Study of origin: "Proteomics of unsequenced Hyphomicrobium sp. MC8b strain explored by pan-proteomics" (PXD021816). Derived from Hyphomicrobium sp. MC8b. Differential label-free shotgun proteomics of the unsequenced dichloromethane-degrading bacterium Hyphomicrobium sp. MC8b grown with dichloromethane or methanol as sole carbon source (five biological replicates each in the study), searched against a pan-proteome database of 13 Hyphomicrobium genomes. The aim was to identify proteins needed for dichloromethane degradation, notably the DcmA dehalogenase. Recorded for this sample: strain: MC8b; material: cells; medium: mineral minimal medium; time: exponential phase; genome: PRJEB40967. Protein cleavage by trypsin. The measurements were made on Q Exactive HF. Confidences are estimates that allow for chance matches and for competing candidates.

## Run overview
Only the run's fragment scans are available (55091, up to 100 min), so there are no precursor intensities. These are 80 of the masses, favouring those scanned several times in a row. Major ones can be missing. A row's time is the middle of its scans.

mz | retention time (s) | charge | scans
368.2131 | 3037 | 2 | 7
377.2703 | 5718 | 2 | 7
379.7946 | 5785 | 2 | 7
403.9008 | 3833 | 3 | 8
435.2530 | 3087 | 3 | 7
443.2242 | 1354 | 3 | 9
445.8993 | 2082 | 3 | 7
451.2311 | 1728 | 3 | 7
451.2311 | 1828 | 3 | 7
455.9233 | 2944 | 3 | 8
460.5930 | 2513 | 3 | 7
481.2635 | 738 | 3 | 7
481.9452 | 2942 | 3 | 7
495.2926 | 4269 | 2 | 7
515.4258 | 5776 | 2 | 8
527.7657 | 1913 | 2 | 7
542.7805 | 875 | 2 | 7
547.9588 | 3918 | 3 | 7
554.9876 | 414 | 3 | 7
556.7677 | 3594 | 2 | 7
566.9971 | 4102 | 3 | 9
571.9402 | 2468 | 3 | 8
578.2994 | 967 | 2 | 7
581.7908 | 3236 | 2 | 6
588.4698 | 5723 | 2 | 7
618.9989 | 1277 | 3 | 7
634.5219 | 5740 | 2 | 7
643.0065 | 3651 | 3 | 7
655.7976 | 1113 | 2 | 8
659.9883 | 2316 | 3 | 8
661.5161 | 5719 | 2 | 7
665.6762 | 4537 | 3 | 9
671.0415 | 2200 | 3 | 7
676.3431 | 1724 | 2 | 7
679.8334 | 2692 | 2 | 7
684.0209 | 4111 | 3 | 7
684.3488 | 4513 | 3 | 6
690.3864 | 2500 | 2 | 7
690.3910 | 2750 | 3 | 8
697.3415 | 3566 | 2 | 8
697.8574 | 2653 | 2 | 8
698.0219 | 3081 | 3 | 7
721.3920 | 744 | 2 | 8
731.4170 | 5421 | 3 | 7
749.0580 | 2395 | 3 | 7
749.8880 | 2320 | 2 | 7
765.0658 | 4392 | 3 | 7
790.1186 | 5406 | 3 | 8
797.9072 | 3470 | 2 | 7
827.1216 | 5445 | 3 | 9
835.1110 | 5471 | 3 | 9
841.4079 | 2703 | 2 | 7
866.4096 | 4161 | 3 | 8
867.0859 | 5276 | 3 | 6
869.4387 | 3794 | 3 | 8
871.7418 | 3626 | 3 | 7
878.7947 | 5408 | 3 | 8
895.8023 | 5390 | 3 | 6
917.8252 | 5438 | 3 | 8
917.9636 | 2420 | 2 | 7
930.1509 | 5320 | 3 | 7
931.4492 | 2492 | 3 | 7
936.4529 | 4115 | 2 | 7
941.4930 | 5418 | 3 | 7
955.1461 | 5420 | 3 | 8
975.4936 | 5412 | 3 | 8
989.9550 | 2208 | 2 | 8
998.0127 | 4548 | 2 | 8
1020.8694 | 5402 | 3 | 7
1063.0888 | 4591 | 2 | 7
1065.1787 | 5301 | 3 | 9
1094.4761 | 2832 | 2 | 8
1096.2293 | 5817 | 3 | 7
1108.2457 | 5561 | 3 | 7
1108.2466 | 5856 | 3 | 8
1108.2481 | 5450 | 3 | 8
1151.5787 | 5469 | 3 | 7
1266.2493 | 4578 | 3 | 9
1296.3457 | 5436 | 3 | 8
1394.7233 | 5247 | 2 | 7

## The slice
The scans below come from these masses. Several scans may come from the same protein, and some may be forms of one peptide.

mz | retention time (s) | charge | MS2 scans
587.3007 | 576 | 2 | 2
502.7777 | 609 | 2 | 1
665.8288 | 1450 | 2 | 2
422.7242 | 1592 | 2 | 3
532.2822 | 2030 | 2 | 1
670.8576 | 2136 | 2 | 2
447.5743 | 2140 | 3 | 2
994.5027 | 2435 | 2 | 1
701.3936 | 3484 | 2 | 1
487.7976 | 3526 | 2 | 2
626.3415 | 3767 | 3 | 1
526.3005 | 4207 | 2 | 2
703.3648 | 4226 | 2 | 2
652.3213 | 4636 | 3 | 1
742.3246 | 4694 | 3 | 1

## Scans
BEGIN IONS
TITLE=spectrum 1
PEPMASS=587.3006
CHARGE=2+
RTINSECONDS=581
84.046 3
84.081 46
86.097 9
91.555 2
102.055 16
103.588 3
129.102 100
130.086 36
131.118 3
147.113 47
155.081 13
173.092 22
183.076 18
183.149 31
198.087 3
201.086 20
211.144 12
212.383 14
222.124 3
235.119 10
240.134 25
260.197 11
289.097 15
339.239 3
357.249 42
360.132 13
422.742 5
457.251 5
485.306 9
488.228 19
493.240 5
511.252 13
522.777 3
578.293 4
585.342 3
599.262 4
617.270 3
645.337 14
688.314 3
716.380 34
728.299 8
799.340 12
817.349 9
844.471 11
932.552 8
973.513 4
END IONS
Best hit: none found

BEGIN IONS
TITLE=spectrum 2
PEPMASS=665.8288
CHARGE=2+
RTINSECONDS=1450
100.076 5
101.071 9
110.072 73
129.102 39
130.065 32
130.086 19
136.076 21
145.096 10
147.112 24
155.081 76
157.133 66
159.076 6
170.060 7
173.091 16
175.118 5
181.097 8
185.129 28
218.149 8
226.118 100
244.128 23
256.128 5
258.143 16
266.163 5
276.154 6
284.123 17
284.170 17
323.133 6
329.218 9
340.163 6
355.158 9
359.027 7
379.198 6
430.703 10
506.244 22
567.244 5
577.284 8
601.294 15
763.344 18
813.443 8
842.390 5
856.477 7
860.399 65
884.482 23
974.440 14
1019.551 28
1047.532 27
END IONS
Best hit: ATAINPGEATEEK
How sure: 0.99
From: Uncharacterized protein (SAMN04488557_1813, A0A1I7NEM2, Hyphomicrobium facile)
Ions assigned: y1 = 147.112; y2 = 276.154; y4 = 506.244; y5 = 577.284; y7 = 763.344; y8 = 860.399; y8²⁺ = 430.703; y9 = 974.440; b2 = 173.091; b3 = 244.128; y1-H2O = 129.102; y1-NH3 = 130.086; y2-H2O = 258.143; y8-H2O = 842.390; b2-H2O = 155.081; b3-H2O = 226.118; a2 = 145.096; int AI-CO = 157.133; int AI = 185.129; int PGE = 284.123; int PGEA = 355.158

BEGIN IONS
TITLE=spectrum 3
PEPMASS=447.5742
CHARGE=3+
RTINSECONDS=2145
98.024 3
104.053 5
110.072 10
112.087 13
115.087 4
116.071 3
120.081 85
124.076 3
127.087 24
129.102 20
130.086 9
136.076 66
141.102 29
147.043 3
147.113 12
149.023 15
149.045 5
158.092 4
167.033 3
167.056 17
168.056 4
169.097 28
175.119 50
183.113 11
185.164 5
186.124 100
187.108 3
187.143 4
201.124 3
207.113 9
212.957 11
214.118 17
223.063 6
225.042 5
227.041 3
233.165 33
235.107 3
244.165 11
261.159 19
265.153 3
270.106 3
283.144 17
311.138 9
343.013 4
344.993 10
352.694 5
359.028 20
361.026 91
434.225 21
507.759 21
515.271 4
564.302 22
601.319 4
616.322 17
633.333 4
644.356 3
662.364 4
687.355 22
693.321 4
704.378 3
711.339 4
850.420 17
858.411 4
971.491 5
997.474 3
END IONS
Best hit: NVIFYATSNRR
How sure: 0.50
Runners-up: NVLFYATSNRR 0.50
The I/L forms fit the peaks equally well.
From: Uncharacterized protein (SAMN04488557_1813, A0A1I7NEM2, Hyphomicrobium facile)
Ions assigned under the best match: y1 = 175.119; y6 = 704.378; y6²⁺ = 352.694; y7²⁺ = 434.225; y8²⁺ = 507.759; y9²⁺ = 564.302; b2 = 214.118; y1-NH3 = 158.092; y4-NH3 = 515.271; y6-NH3 = 687.355; y7-NH3 = 850.420; a2 = 186.124; int YA-CO = 207.113; int IF-CO = 233.165; int YA = 235.107; int IF = 261.159; int FY-CO = 283.144; int FY = 311.138; immonium R-NH3 = 112.087; immonium F = 120.081; immonium Y = 136.076

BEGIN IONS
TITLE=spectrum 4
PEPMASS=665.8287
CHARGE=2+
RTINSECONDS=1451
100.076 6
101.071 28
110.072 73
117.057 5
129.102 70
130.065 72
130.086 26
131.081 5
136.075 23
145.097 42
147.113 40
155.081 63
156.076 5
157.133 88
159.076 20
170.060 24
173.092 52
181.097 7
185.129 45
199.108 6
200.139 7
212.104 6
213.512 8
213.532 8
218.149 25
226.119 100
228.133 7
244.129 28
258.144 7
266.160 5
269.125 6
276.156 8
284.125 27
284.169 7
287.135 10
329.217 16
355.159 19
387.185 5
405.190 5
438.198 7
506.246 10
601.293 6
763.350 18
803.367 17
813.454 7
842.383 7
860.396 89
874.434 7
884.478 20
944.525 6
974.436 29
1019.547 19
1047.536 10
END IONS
Same precursor as scan 2 and at about the same time. Shared peaks include scan 2's b2, b3, y1, y2, y4, y7, y8 and y9.
Best hit: ATAINPGEATEEK
How sure: 0.99
From: Uncharacterized protein (SAMN04488557_1813, A0A1I7NEM2, Hyphomicrobium facile)
Ions assigned: y1 = 147.113; y2 = 276.156; y4 = 506.246; y7 = 763.350; y8 = 860.396; y9 = 974.436; b2 = 173.092; b3 = 244.129; y1-H2O = 129.102; y1-NH3 = 130.086; y2-H2O = 258.144; y3-H2O = 387.185; y8-H2O = 842.383; b2-H2O = 155.081; b3-H2O = 226.119; a2 = 145.097; int AI-CO = 157.133; int AI = 185.129; int IN-CO = 200.139; int NP = 212.104; int IN = 228.133; int NPG = 269.125; int PGE = 284.125; int PGEA = 355.159

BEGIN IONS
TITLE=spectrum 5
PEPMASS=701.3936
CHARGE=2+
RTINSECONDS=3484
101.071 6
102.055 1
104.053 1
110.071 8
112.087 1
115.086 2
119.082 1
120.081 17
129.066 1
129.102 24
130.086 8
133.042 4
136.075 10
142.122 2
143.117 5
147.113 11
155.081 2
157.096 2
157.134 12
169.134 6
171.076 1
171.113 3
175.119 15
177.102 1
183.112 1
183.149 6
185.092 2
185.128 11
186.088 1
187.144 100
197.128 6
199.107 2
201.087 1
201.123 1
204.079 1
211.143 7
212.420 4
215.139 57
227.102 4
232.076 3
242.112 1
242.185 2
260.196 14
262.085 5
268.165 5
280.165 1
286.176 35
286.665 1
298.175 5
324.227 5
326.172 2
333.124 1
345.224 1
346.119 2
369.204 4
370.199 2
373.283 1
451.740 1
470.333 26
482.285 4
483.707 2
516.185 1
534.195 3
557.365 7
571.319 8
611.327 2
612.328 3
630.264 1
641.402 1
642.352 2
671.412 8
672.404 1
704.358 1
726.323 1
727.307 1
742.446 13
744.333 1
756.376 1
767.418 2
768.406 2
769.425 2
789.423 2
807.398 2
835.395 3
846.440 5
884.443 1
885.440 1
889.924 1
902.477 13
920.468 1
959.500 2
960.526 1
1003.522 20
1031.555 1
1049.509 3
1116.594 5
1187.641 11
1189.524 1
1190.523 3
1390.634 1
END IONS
Best hit: TIALSC(+71.04)ANSPILK
How sure: 0.75
Ions assigned: y1 = 147.113; y2 = 260.196; y3 = 373.283; y4 = 470.333; y5 = 557.365; y6 = 671.412; y7 = 742.446; y9 = 1003.522; y11 = 1187.641; b2 = 215.139; b3 = 286.176; y1-H2O = 129.102; y1-NH3 = 130.086; y2-H2O = 242.185; y12-NH3²⁺ = 642.352; b2-H2O = 197.128; b3-H2O = 268.165; a2 = 187.144; int SP-CO = 157.096; int IA-CO = 157.134; int LS-H2O = 183.112; int PI-CO = 183.149; int SP = 185.092; int IA = 185.128; int AN = 186.088; int LS = 201.123; int PI = 211.143; int SC(+71.04) = 262.085; int SPI-H2O = 280.165; int SPI = 298.175; int PIL = 324.227; int SC(+71.04)A = 333.124

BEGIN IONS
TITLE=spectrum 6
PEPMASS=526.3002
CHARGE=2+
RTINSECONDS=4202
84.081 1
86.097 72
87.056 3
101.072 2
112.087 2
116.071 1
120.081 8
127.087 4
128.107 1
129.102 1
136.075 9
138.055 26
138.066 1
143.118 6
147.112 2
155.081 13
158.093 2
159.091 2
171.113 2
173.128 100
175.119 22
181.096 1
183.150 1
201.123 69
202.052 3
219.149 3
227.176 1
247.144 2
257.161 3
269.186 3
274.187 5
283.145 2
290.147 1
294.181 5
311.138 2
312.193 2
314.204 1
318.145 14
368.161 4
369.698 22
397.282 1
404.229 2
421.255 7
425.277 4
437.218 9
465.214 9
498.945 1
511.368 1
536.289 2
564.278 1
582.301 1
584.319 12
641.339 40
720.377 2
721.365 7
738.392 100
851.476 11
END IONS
Best hit: SLLPGYFVR
How sure: 0.99
Ions assigned: y1 = 175.119; y2 = 274.187; y3 = 421.255; y4 = 584.319; y5 = 641.339; y6 = 738.392; y6²⁺ = 369.698; y7 = 851.476; b2 = 201.123; b3 = 314.204; y1-NH3 = 158.093; y2-NH3 = 257.161; y3-NH3 = 404.229; y6-NH3 = 721.365; a2 = 173.128; int PG-CO = 127.087; int PG = 155.081; int FV-CO = 219.149; int LL = 227.176; int FV = 247.144; int YF-CO = 283.145; int YF = 311.138; int PGY = 318.145; int GYF = 368.161; int PGYF = 465.214; int PGYFV = 564.278; immonium L/I = 86.097; immonium R-NH3 = 112.087; immonium F = 120.081; immonium Y = 136.075

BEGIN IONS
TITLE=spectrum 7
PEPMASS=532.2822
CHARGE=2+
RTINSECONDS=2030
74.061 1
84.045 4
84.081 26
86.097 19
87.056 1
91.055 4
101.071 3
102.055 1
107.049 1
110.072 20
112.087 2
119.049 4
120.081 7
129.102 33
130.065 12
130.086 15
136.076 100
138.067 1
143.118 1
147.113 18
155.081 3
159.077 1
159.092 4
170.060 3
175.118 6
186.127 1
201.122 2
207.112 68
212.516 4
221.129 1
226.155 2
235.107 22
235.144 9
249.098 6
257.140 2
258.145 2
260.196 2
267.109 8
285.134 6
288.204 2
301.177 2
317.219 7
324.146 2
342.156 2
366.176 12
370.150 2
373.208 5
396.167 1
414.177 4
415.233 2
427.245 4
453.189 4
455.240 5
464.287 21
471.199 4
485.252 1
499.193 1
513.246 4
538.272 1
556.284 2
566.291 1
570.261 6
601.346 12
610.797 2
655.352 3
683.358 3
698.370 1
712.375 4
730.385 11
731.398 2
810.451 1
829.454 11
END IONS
Best hit: AYVEHFGIK
How sure: 0.99
From: Uncharacterized protein (SAMN04488557_1813, A0A1I7NEM2, Hyphomicrobium facile)
Ions assigned: y1 = 147.113; y2 = 260.196; y3 = 317.219; y4 = 464.287; y5 = 601.346; y5²⁺ = 301.177; y6 = 730.385; y7 = 829.454; y7²⁺ = 415.233; b2 = 235.107; y1-H2O = 129.102; y1-NH3 = 130.086; y6-H2O = 712.375; a2 = 207.112; int EH-H2O = 249.098; int HF-CO = 257.140; int EH = 267.109; int HF = 285.134; int HFG = 342.156; int VEH = 366.176; int EHF-H2O = 396.167; int EHF = 414.177; int HFGI = 455.240; int EHFG = 471.199; int VEHF = 513.246; immonium E-H2O = 84.045; immonium K-NH3 = 84.081; immonium L/I = 86.097; immonium E = 102.055; immonium H = 110.072; immonium F = 120.081; immonium Y = 136.076

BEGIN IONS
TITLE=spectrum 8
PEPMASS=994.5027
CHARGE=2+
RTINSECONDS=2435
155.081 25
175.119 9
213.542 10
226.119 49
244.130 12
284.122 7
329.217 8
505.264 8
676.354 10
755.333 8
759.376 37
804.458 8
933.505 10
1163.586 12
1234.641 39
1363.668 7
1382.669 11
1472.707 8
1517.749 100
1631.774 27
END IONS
Relative to scan 2, the neutral mass is about 657.35 Da heavier. Shared peaks include scan 2's b3. Moved by the same mass: scan 2's y1 to 804.458 (y7 here), y2 to 933.505 (y8 here), y4 to 1163.586 (y10 here), y5 to 1234.641 (y11 here), y8 to 1517.749 (y14 here).
Best hit: ATAINPGEATEEKVSLSDR
How sure: 0.99
From: Uncharacterized protein (SAMN04488557_1813, A0A1I7NEM2, Hyphomicrobium facile)
Ions assigned: y1 = 175.119; y6 = 676.354; y7 = 804.458; y8 = 933.505; y10 = 1163.586; y11 = 1234.641; y12 = 1363.668; y14 = 1517.749; y14²⁺ = 759.376; y15 = 1631.774; b3 = 244.130; b2-H2O = 155.081; b3-H2O = 226.119; int PGE = 284.122

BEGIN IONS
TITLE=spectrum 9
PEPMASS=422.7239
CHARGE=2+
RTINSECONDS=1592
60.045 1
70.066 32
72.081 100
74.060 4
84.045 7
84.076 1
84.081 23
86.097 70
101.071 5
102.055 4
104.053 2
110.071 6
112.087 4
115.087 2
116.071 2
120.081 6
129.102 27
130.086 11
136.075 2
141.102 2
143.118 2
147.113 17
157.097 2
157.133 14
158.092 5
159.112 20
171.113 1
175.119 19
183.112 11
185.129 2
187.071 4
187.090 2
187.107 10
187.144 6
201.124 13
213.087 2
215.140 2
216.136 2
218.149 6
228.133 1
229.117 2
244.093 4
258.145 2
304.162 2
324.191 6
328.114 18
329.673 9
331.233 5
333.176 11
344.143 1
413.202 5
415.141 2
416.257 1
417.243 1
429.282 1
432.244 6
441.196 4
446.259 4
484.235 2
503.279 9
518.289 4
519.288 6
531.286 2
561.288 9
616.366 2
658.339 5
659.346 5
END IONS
Best hit: no reliable match

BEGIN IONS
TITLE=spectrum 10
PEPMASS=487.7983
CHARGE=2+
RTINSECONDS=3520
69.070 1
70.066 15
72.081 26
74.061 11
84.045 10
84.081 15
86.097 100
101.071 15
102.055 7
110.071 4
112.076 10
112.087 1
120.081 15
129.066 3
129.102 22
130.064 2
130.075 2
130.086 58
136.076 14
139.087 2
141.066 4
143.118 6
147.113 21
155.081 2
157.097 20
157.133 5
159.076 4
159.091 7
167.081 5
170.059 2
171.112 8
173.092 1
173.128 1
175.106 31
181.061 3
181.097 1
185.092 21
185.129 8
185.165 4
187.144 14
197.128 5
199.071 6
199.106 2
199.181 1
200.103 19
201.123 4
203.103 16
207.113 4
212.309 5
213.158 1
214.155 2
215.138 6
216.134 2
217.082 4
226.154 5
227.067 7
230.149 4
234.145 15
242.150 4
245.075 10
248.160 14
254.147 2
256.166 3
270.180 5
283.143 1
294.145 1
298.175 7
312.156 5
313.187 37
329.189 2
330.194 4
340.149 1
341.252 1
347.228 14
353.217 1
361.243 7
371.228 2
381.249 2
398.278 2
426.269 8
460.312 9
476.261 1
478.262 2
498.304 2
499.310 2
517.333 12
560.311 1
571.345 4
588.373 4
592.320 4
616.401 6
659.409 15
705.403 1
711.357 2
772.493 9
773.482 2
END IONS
Best hit: TTLAQILSK
How sure: 0.99
From: Holliday junction branch migration complex subunit RuvB (ruvB, A0A1I7MZH9, Hyphomicrobium facile)
Ions assigned: y1 = 147.113; y2 = 234.145; y3 = 347.228; y4 = 460.312; y5 = 588.373; y6 = 659.409; y7 = 772.493; b2 = 203.103; y1-H2O = 129.102; y1-NH3 = 130.086; y2-H2O = 216.134; y5-NH3 = 571.345; b2-H2O = 185.092; b3-H2O = 298.175; a1 = 74.061; a2 = 175.106; int LA-CO = 157.133; int LS-CO = 173.128; int LA = 185.129; int TL-CO = 187.144; int TL-H2O = 197.128; int AQ = 200.103; int LS = 201.123; int QI-CO = 214.155; int TL = 215.138; int QI = 242.150; int LAQ = 313.187; int LAQI = 426.269; immonium Q-NH3 = 84.045; immonium K-NH3 = 84.081; immonium L/I = 86.097; immonium Q = 101.071

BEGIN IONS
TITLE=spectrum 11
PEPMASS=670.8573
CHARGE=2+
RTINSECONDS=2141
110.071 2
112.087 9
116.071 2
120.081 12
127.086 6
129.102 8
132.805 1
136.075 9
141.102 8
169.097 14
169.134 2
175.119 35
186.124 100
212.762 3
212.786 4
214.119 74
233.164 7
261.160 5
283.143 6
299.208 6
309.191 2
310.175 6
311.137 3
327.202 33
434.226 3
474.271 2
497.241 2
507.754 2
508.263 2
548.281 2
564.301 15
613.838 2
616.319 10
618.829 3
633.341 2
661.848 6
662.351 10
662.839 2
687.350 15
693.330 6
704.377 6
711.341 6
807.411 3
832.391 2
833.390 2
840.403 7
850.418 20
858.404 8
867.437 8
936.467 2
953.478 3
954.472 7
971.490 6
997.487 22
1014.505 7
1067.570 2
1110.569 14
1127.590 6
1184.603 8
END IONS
Best hit: NVIFYATSNRR
How sure: 0.50
Runners-up: NVLFYATSNRR 0.50
The I/L forms fit the peaks equally well.
From: Uncharacterized protein (SAMN04488557_1813, A0A1I7NEM2, Hyphomicrobium facile)
Ions assigned under the best match: y1 = 175.119; y5 = 633.341; y6 = 704.377; y7 = 867.437; y7²⁺ = 434.226; y8 = 1014.505; y8²⁺ = 507.754; y9 = 1127.590; y9²⁺ = 564.301; y10²⁺ = 613.838; b2 = 214.119; b3 = 327.202; b4 = 474.271; y5-NH3 = 616.319; y6-NH3 = 687.350; y7-NH3 = 850.418; y8-NH3 = 997.487; y9-NH3 = 1110.569; b3-H2O = 309.191; b3-NH3 = 310.175; a2 = 186.124; a3 = 299.208; precursor-H2O²⁺ = 661.848; precursor-NH3²⁺ = 662.351; int IF-CO = 233.164; int IF = 261.160; int FY-CO = 283.143; int FY = 311.137; immonium R-NH3 = 112.087; immonium F = 120.081; immonium Y = 136.075

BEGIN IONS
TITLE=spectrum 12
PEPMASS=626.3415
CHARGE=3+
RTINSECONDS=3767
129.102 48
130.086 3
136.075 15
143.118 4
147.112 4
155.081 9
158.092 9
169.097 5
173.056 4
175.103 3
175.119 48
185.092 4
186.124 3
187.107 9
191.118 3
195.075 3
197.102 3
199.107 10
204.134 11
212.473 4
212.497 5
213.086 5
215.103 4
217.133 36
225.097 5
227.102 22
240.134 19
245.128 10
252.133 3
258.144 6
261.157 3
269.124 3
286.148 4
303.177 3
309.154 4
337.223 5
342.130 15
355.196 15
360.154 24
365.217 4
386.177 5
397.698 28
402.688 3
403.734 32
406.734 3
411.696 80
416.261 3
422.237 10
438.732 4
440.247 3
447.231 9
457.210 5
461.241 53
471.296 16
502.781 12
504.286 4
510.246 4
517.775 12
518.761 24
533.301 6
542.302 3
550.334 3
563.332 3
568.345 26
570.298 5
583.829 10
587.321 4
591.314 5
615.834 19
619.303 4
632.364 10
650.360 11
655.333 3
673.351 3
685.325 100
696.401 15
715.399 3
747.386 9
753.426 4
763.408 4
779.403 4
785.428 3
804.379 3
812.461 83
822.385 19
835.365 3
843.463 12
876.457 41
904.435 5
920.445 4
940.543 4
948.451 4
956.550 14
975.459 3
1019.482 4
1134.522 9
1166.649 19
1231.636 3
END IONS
Best hit: GRGDALDHVLFAGPPGLGK
How sure: 0.99
From: Holliday junction branch migration complex subunit RuvB (ruvB, A0A1I7MZH9, Hyphomicrobium facile)
Ions assigned: y1 = 147.112; y2 = 204.134; y5 = 471.296; y6 = 568.345; y8 = 696.401; y9 = 843.463; y9²⁺ = 422.237; y10 = 956.550; b4 = 386.177; b5 = 457.210; b6 = 570.298; b7 = 685.325; b8 = 822.385; b8²⁺ = 411.696; b10²⁺ = 517.775; b11²⁺ = 591.314; b13²⁺ = 655.333; y1-H2O = 129.102; y1-NH3 = 130.086; y2-H2O = 186.124; y2-NH3 = 187.107; b2-NH3 = 197.102; b8-H2O = 804.379; b8-H2O²⁺ = 402.688; b9-NH3 = 904.435; a6 = 542.302; int GPP = 252.133; int GPPG = 309.154; int PPGL = 365.217

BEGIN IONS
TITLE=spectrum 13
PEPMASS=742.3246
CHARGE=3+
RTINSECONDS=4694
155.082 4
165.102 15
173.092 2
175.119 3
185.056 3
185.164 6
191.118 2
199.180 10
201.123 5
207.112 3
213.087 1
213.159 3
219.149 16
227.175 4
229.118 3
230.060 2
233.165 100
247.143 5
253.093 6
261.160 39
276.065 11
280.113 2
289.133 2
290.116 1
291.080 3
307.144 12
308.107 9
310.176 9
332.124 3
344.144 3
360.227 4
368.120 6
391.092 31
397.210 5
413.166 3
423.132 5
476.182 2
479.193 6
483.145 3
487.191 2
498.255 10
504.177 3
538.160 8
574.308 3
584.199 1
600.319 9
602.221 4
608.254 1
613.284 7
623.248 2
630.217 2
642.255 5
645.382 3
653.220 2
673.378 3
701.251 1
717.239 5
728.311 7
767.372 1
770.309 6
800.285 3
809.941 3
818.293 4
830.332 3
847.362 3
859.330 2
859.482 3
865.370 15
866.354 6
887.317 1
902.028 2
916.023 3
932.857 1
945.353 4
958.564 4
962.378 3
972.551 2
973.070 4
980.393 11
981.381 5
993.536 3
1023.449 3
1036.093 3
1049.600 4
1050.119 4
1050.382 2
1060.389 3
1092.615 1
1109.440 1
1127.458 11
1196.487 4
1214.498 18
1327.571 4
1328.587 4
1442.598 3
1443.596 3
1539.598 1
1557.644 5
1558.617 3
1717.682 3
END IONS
Best hit: FIVFC(+57.02)DDLSFDHDDTSYK as its M+1 isotope
How sure: 0.99
From: a variant or close relative of Uncharacterized protein (SAMN04488557_1813, A0A1I7NEM2, Hyphomicrobium facile)
Ions assigned: y2 = 310.176; y3 = 397.210; y4 = 498.255; y5 = 613.284; y5²⁺ = 307.144; y6 = 728.311; y7 = 865.370; y8 = 980.393; y9 = 1127.458; y10 = 1214.498; y11 = 1327.571; y12 = 1442.598; y13 = 1557.644; y14 = 1717.682; y14²⁺ = 859.330; y15²⁺ = 932.857; b2 = 261.160; b3 = 360.227; y7-H2O = 847.362; y8-H2O = 962.378; y9-H2O = 1109.440; y10-H2O = 1196.487; y13-H2O = 1539.598; y13-H2O²⁺ = 770.309; a2 = 233.165; int IV-CO = 185.164; int LS = 201.123; int IV = 213.159; int VF-CO = 219.149; int DL = 229.118; int VF = 247.143; int DH = 253.093; int C(+57.02)D = 276.065; int FC(+57.02)-CO = 280.113; int FC(+57.02) = 308.107; int DDL = 344.144; int DHD = 368.120; int C(+57.02)DD = 391.092; int FC(+57.02)D = 423.132; int DHDD = 483.145; int SFDH = 487.191; int C(+57.02)DDL = 504.177; int FC(+57.02)DD = 538.160; y12 M+1 = 1443.596

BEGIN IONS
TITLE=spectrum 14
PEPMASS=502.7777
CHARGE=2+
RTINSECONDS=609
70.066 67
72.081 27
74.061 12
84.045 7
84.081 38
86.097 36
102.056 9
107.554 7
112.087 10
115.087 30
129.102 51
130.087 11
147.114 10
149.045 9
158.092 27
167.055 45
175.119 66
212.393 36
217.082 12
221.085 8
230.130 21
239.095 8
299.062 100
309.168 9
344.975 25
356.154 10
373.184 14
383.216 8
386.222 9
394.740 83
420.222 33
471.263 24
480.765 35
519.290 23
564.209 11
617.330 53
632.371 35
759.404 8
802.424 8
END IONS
Best hit: TDRLVSSAR
How sure: 0.99
From: Holliday junction branch migration complex subunit RuvB (ruvB, A0A1I7MZH9, Hyphomicrobium facile)
Ions assigned: y1 = 175.119; y4 = 420.222; y5 = 519.290; y6 = 632.371; y7²⁺ = 394.740; b2 = 217.082; b3 = 373.184; b7 = 759.404; y1-NH3 = 158.092; y7-NH3²⁺ = 386.222; b3-NH3 = 356.154; a1 = 74.061; immonium V = 72.081; immonium L/I = 86.097; immonium R-NH3 = 112.087

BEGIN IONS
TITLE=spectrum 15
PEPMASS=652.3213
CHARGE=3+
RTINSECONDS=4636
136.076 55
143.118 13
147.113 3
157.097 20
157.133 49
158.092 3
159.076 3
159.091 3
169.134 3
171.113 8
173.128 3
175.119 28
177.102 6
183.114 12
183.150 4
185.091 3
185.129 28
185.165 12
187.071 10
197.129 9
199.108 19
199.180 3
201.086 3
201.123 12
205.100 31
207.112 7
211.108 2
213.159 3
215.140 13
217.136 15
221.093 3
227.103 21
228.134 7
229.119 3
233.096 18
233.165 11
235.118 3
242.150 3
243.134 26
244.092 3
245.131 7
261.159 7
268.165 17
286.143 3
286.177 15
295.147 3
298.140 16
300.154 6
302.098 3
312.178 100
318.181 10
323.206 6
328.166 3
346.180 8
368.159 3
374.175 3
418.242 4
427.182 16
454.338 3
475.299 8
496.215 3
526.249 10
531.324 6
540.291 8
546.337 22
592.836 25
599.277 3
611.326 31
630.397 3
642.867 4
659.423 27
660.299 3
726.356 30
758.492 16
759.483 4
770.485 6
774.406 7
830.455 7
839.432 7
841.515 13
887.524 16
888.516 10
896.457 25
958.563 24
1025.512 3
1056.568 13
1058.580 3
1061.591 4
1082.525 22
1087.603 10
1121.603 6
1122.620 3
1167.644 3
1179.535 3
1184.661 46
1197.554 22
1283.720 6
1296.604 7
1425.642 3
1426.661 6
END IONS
Best hit: ALTMLEVDGEGLDALDHR
How sure: 0.99
From: Holliday junction branch migration complex subunit RuvB (ruvB, A0A1I7MZH9, Hyphomicrobium facile)
Ions assigned: y1 = 175.119; y2 = 312.178; y4 = 540.291; y5 = 611.326; y6 = 726.356; y7 = 839.432; y8 = 896.457; y9 = 1025.512; y10 = 1082.525; y11 = 1197.554; y11²⁺ = 599.277; y12 = 1296.604; y13 = 1425.642; b2 = 185.129; b3 = 286.177; y1-NH3 = 158.092; y2-NH3 = 295.147; y3-H2O²⁺ = 205.100; y11-H2O = 1179.535; b3-H2O = 268.165; a2 = 157.133; int GEG = 244.092; int EGL = 300.154; int DGE = 302.098; int LTM = 346.180; int MLE = 374.175

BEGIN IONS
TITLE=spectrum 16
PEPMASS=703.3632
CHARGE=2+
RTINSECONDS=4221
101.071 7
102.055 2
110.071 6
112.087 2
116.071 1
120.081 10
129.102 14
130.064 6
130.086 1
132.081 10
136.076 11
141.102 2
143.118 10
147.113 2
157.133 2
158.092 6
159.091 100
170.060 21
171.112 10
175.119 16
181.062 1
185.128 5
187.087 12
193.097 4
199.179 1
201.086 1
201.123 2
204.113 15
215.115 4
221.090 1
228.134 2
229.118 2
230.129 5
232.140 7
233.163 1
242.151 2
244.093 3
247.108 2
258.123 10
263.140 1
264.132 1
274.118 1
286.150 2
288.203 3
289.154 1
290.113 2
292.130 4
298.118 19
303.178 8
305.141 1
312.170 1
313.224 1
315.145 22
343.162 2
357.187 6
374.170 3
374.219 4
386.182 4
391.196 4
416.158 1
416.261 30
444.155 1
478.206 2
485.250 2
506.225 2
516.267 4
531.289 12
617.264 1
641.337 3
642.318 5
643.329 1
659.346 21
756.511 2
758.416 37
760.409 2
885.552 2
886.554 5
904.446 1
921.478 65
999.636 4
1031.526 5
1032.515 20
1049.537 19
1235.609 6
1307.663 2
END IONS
Best hit: VAWQYVQDLAGR
How sure: 0.99
From: Uncharacterized protein (SAMN04488557_1813, A0A1I7NEM2, Hyphomicrobium facile)
Ions assigned: y1 = 175.119; y2 = 232.140; y3 = 303.178; y4 = 416.261; y5 = 531.289; y6 = 659.346; y7 = 758.416; y8 = 921.478; y9 = 1049.537; y10 = 1235.609; b2 = 171.112; b4 = 485.250; y1-NH3 = 158.092; y2-NH3 = 215.115; y3-NH3 = 286.150; y6-H2O = 641.337; y6-NH3 = 642.318; y8-NH3 = 904.446; y9-H2O = 1031.526; y9-NH3 = 1032.515; y9-H2O²⁺ = 516.267; a2 = 143.118; int LA-CO = 157.133; int LA = 185.128; int DL-CO = 201.123; int VQ = 228.134; int DL = 229.118; int AW-CO = 230.129; int LAG = 242.151; int QD = 244.093; int AW = 258.123; int YV = 263.140; int QY-CO = 264.132; int QY = 292.130; int WQ = 315.145; int VQD = 343.162; int AWQ = 386.182; int QYV = 391.196; int WQY = 478.206; int YVQD = 506.225; immonium Q = 101.071; immonium R-NH3 = 112.087; immonium Y = 136.076; immonium W = 159.091

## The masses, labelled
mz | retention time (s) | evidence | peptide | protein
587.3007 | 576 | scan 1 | not assigned | -
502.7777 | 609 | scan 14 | TDRLVSSAR | ruvB
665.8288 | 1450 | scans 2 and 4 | ATAINPGEATEEK | Uncharacterized protein (A0A1I7NEM2)
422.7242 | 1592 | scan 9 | not assigned | -
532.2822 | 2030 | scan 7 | AYVEHFGIK | Uncharacterized protein (A0A1I7NEM2)
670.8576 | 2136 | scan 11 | NVIFYATSNRR (I or L uncertain) | Uncharacterized protein (A0A1I7NEM2)
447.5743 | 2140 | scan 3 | NVIFYATSNRR (I or L uncertain) | Uncharacterized protein (A0A1I7NEM2)
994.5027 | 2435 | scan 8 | ATAINPGEATEEKVSLSDR | Uncharacterized protein (A0A1I7NEM2)
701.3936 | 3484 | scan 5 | TIALSC(+71.04)ANSPILK (uncertain) | -
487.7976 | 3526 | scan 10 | TTLAQILSK | ruvB
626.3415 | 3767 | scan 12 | GRGDALDHVLFAGPPGLGK | ruvB
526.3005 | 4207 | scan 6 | SLLPGYFVR | -
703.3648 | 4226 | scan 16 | VAWQYVQDLAGR | Uncharacterized protein (A0A1I7NEM2)
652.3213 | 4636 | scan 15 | ALTMLEVDGEGLDALDHR | ruvB
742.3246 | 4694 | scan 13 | FIVFC(+57.02)DDLSFDHDDTSYK as its M+1 isotope | a variant or close relative of Uncharacterized protein (A0A1I7NEM2)

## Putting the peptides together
- Scans 2, 3, 4, 7, 8, 11, 13 and 16: 6 peptides of Uncharacterized protein (SAMN04488557_1813, A0A1I7NEM2, Hyphomicrobium facile) or of its close relatives.
- Scans 10, 12, 14 and 15: 4 peptides of Holliday junction branch migration complex subunit RuvB (ruvB, A0A1I7MZH9, Hyphomicrobium facile). These scans cover residues 2-10, 47-74 and 247-264 of its 348 residues.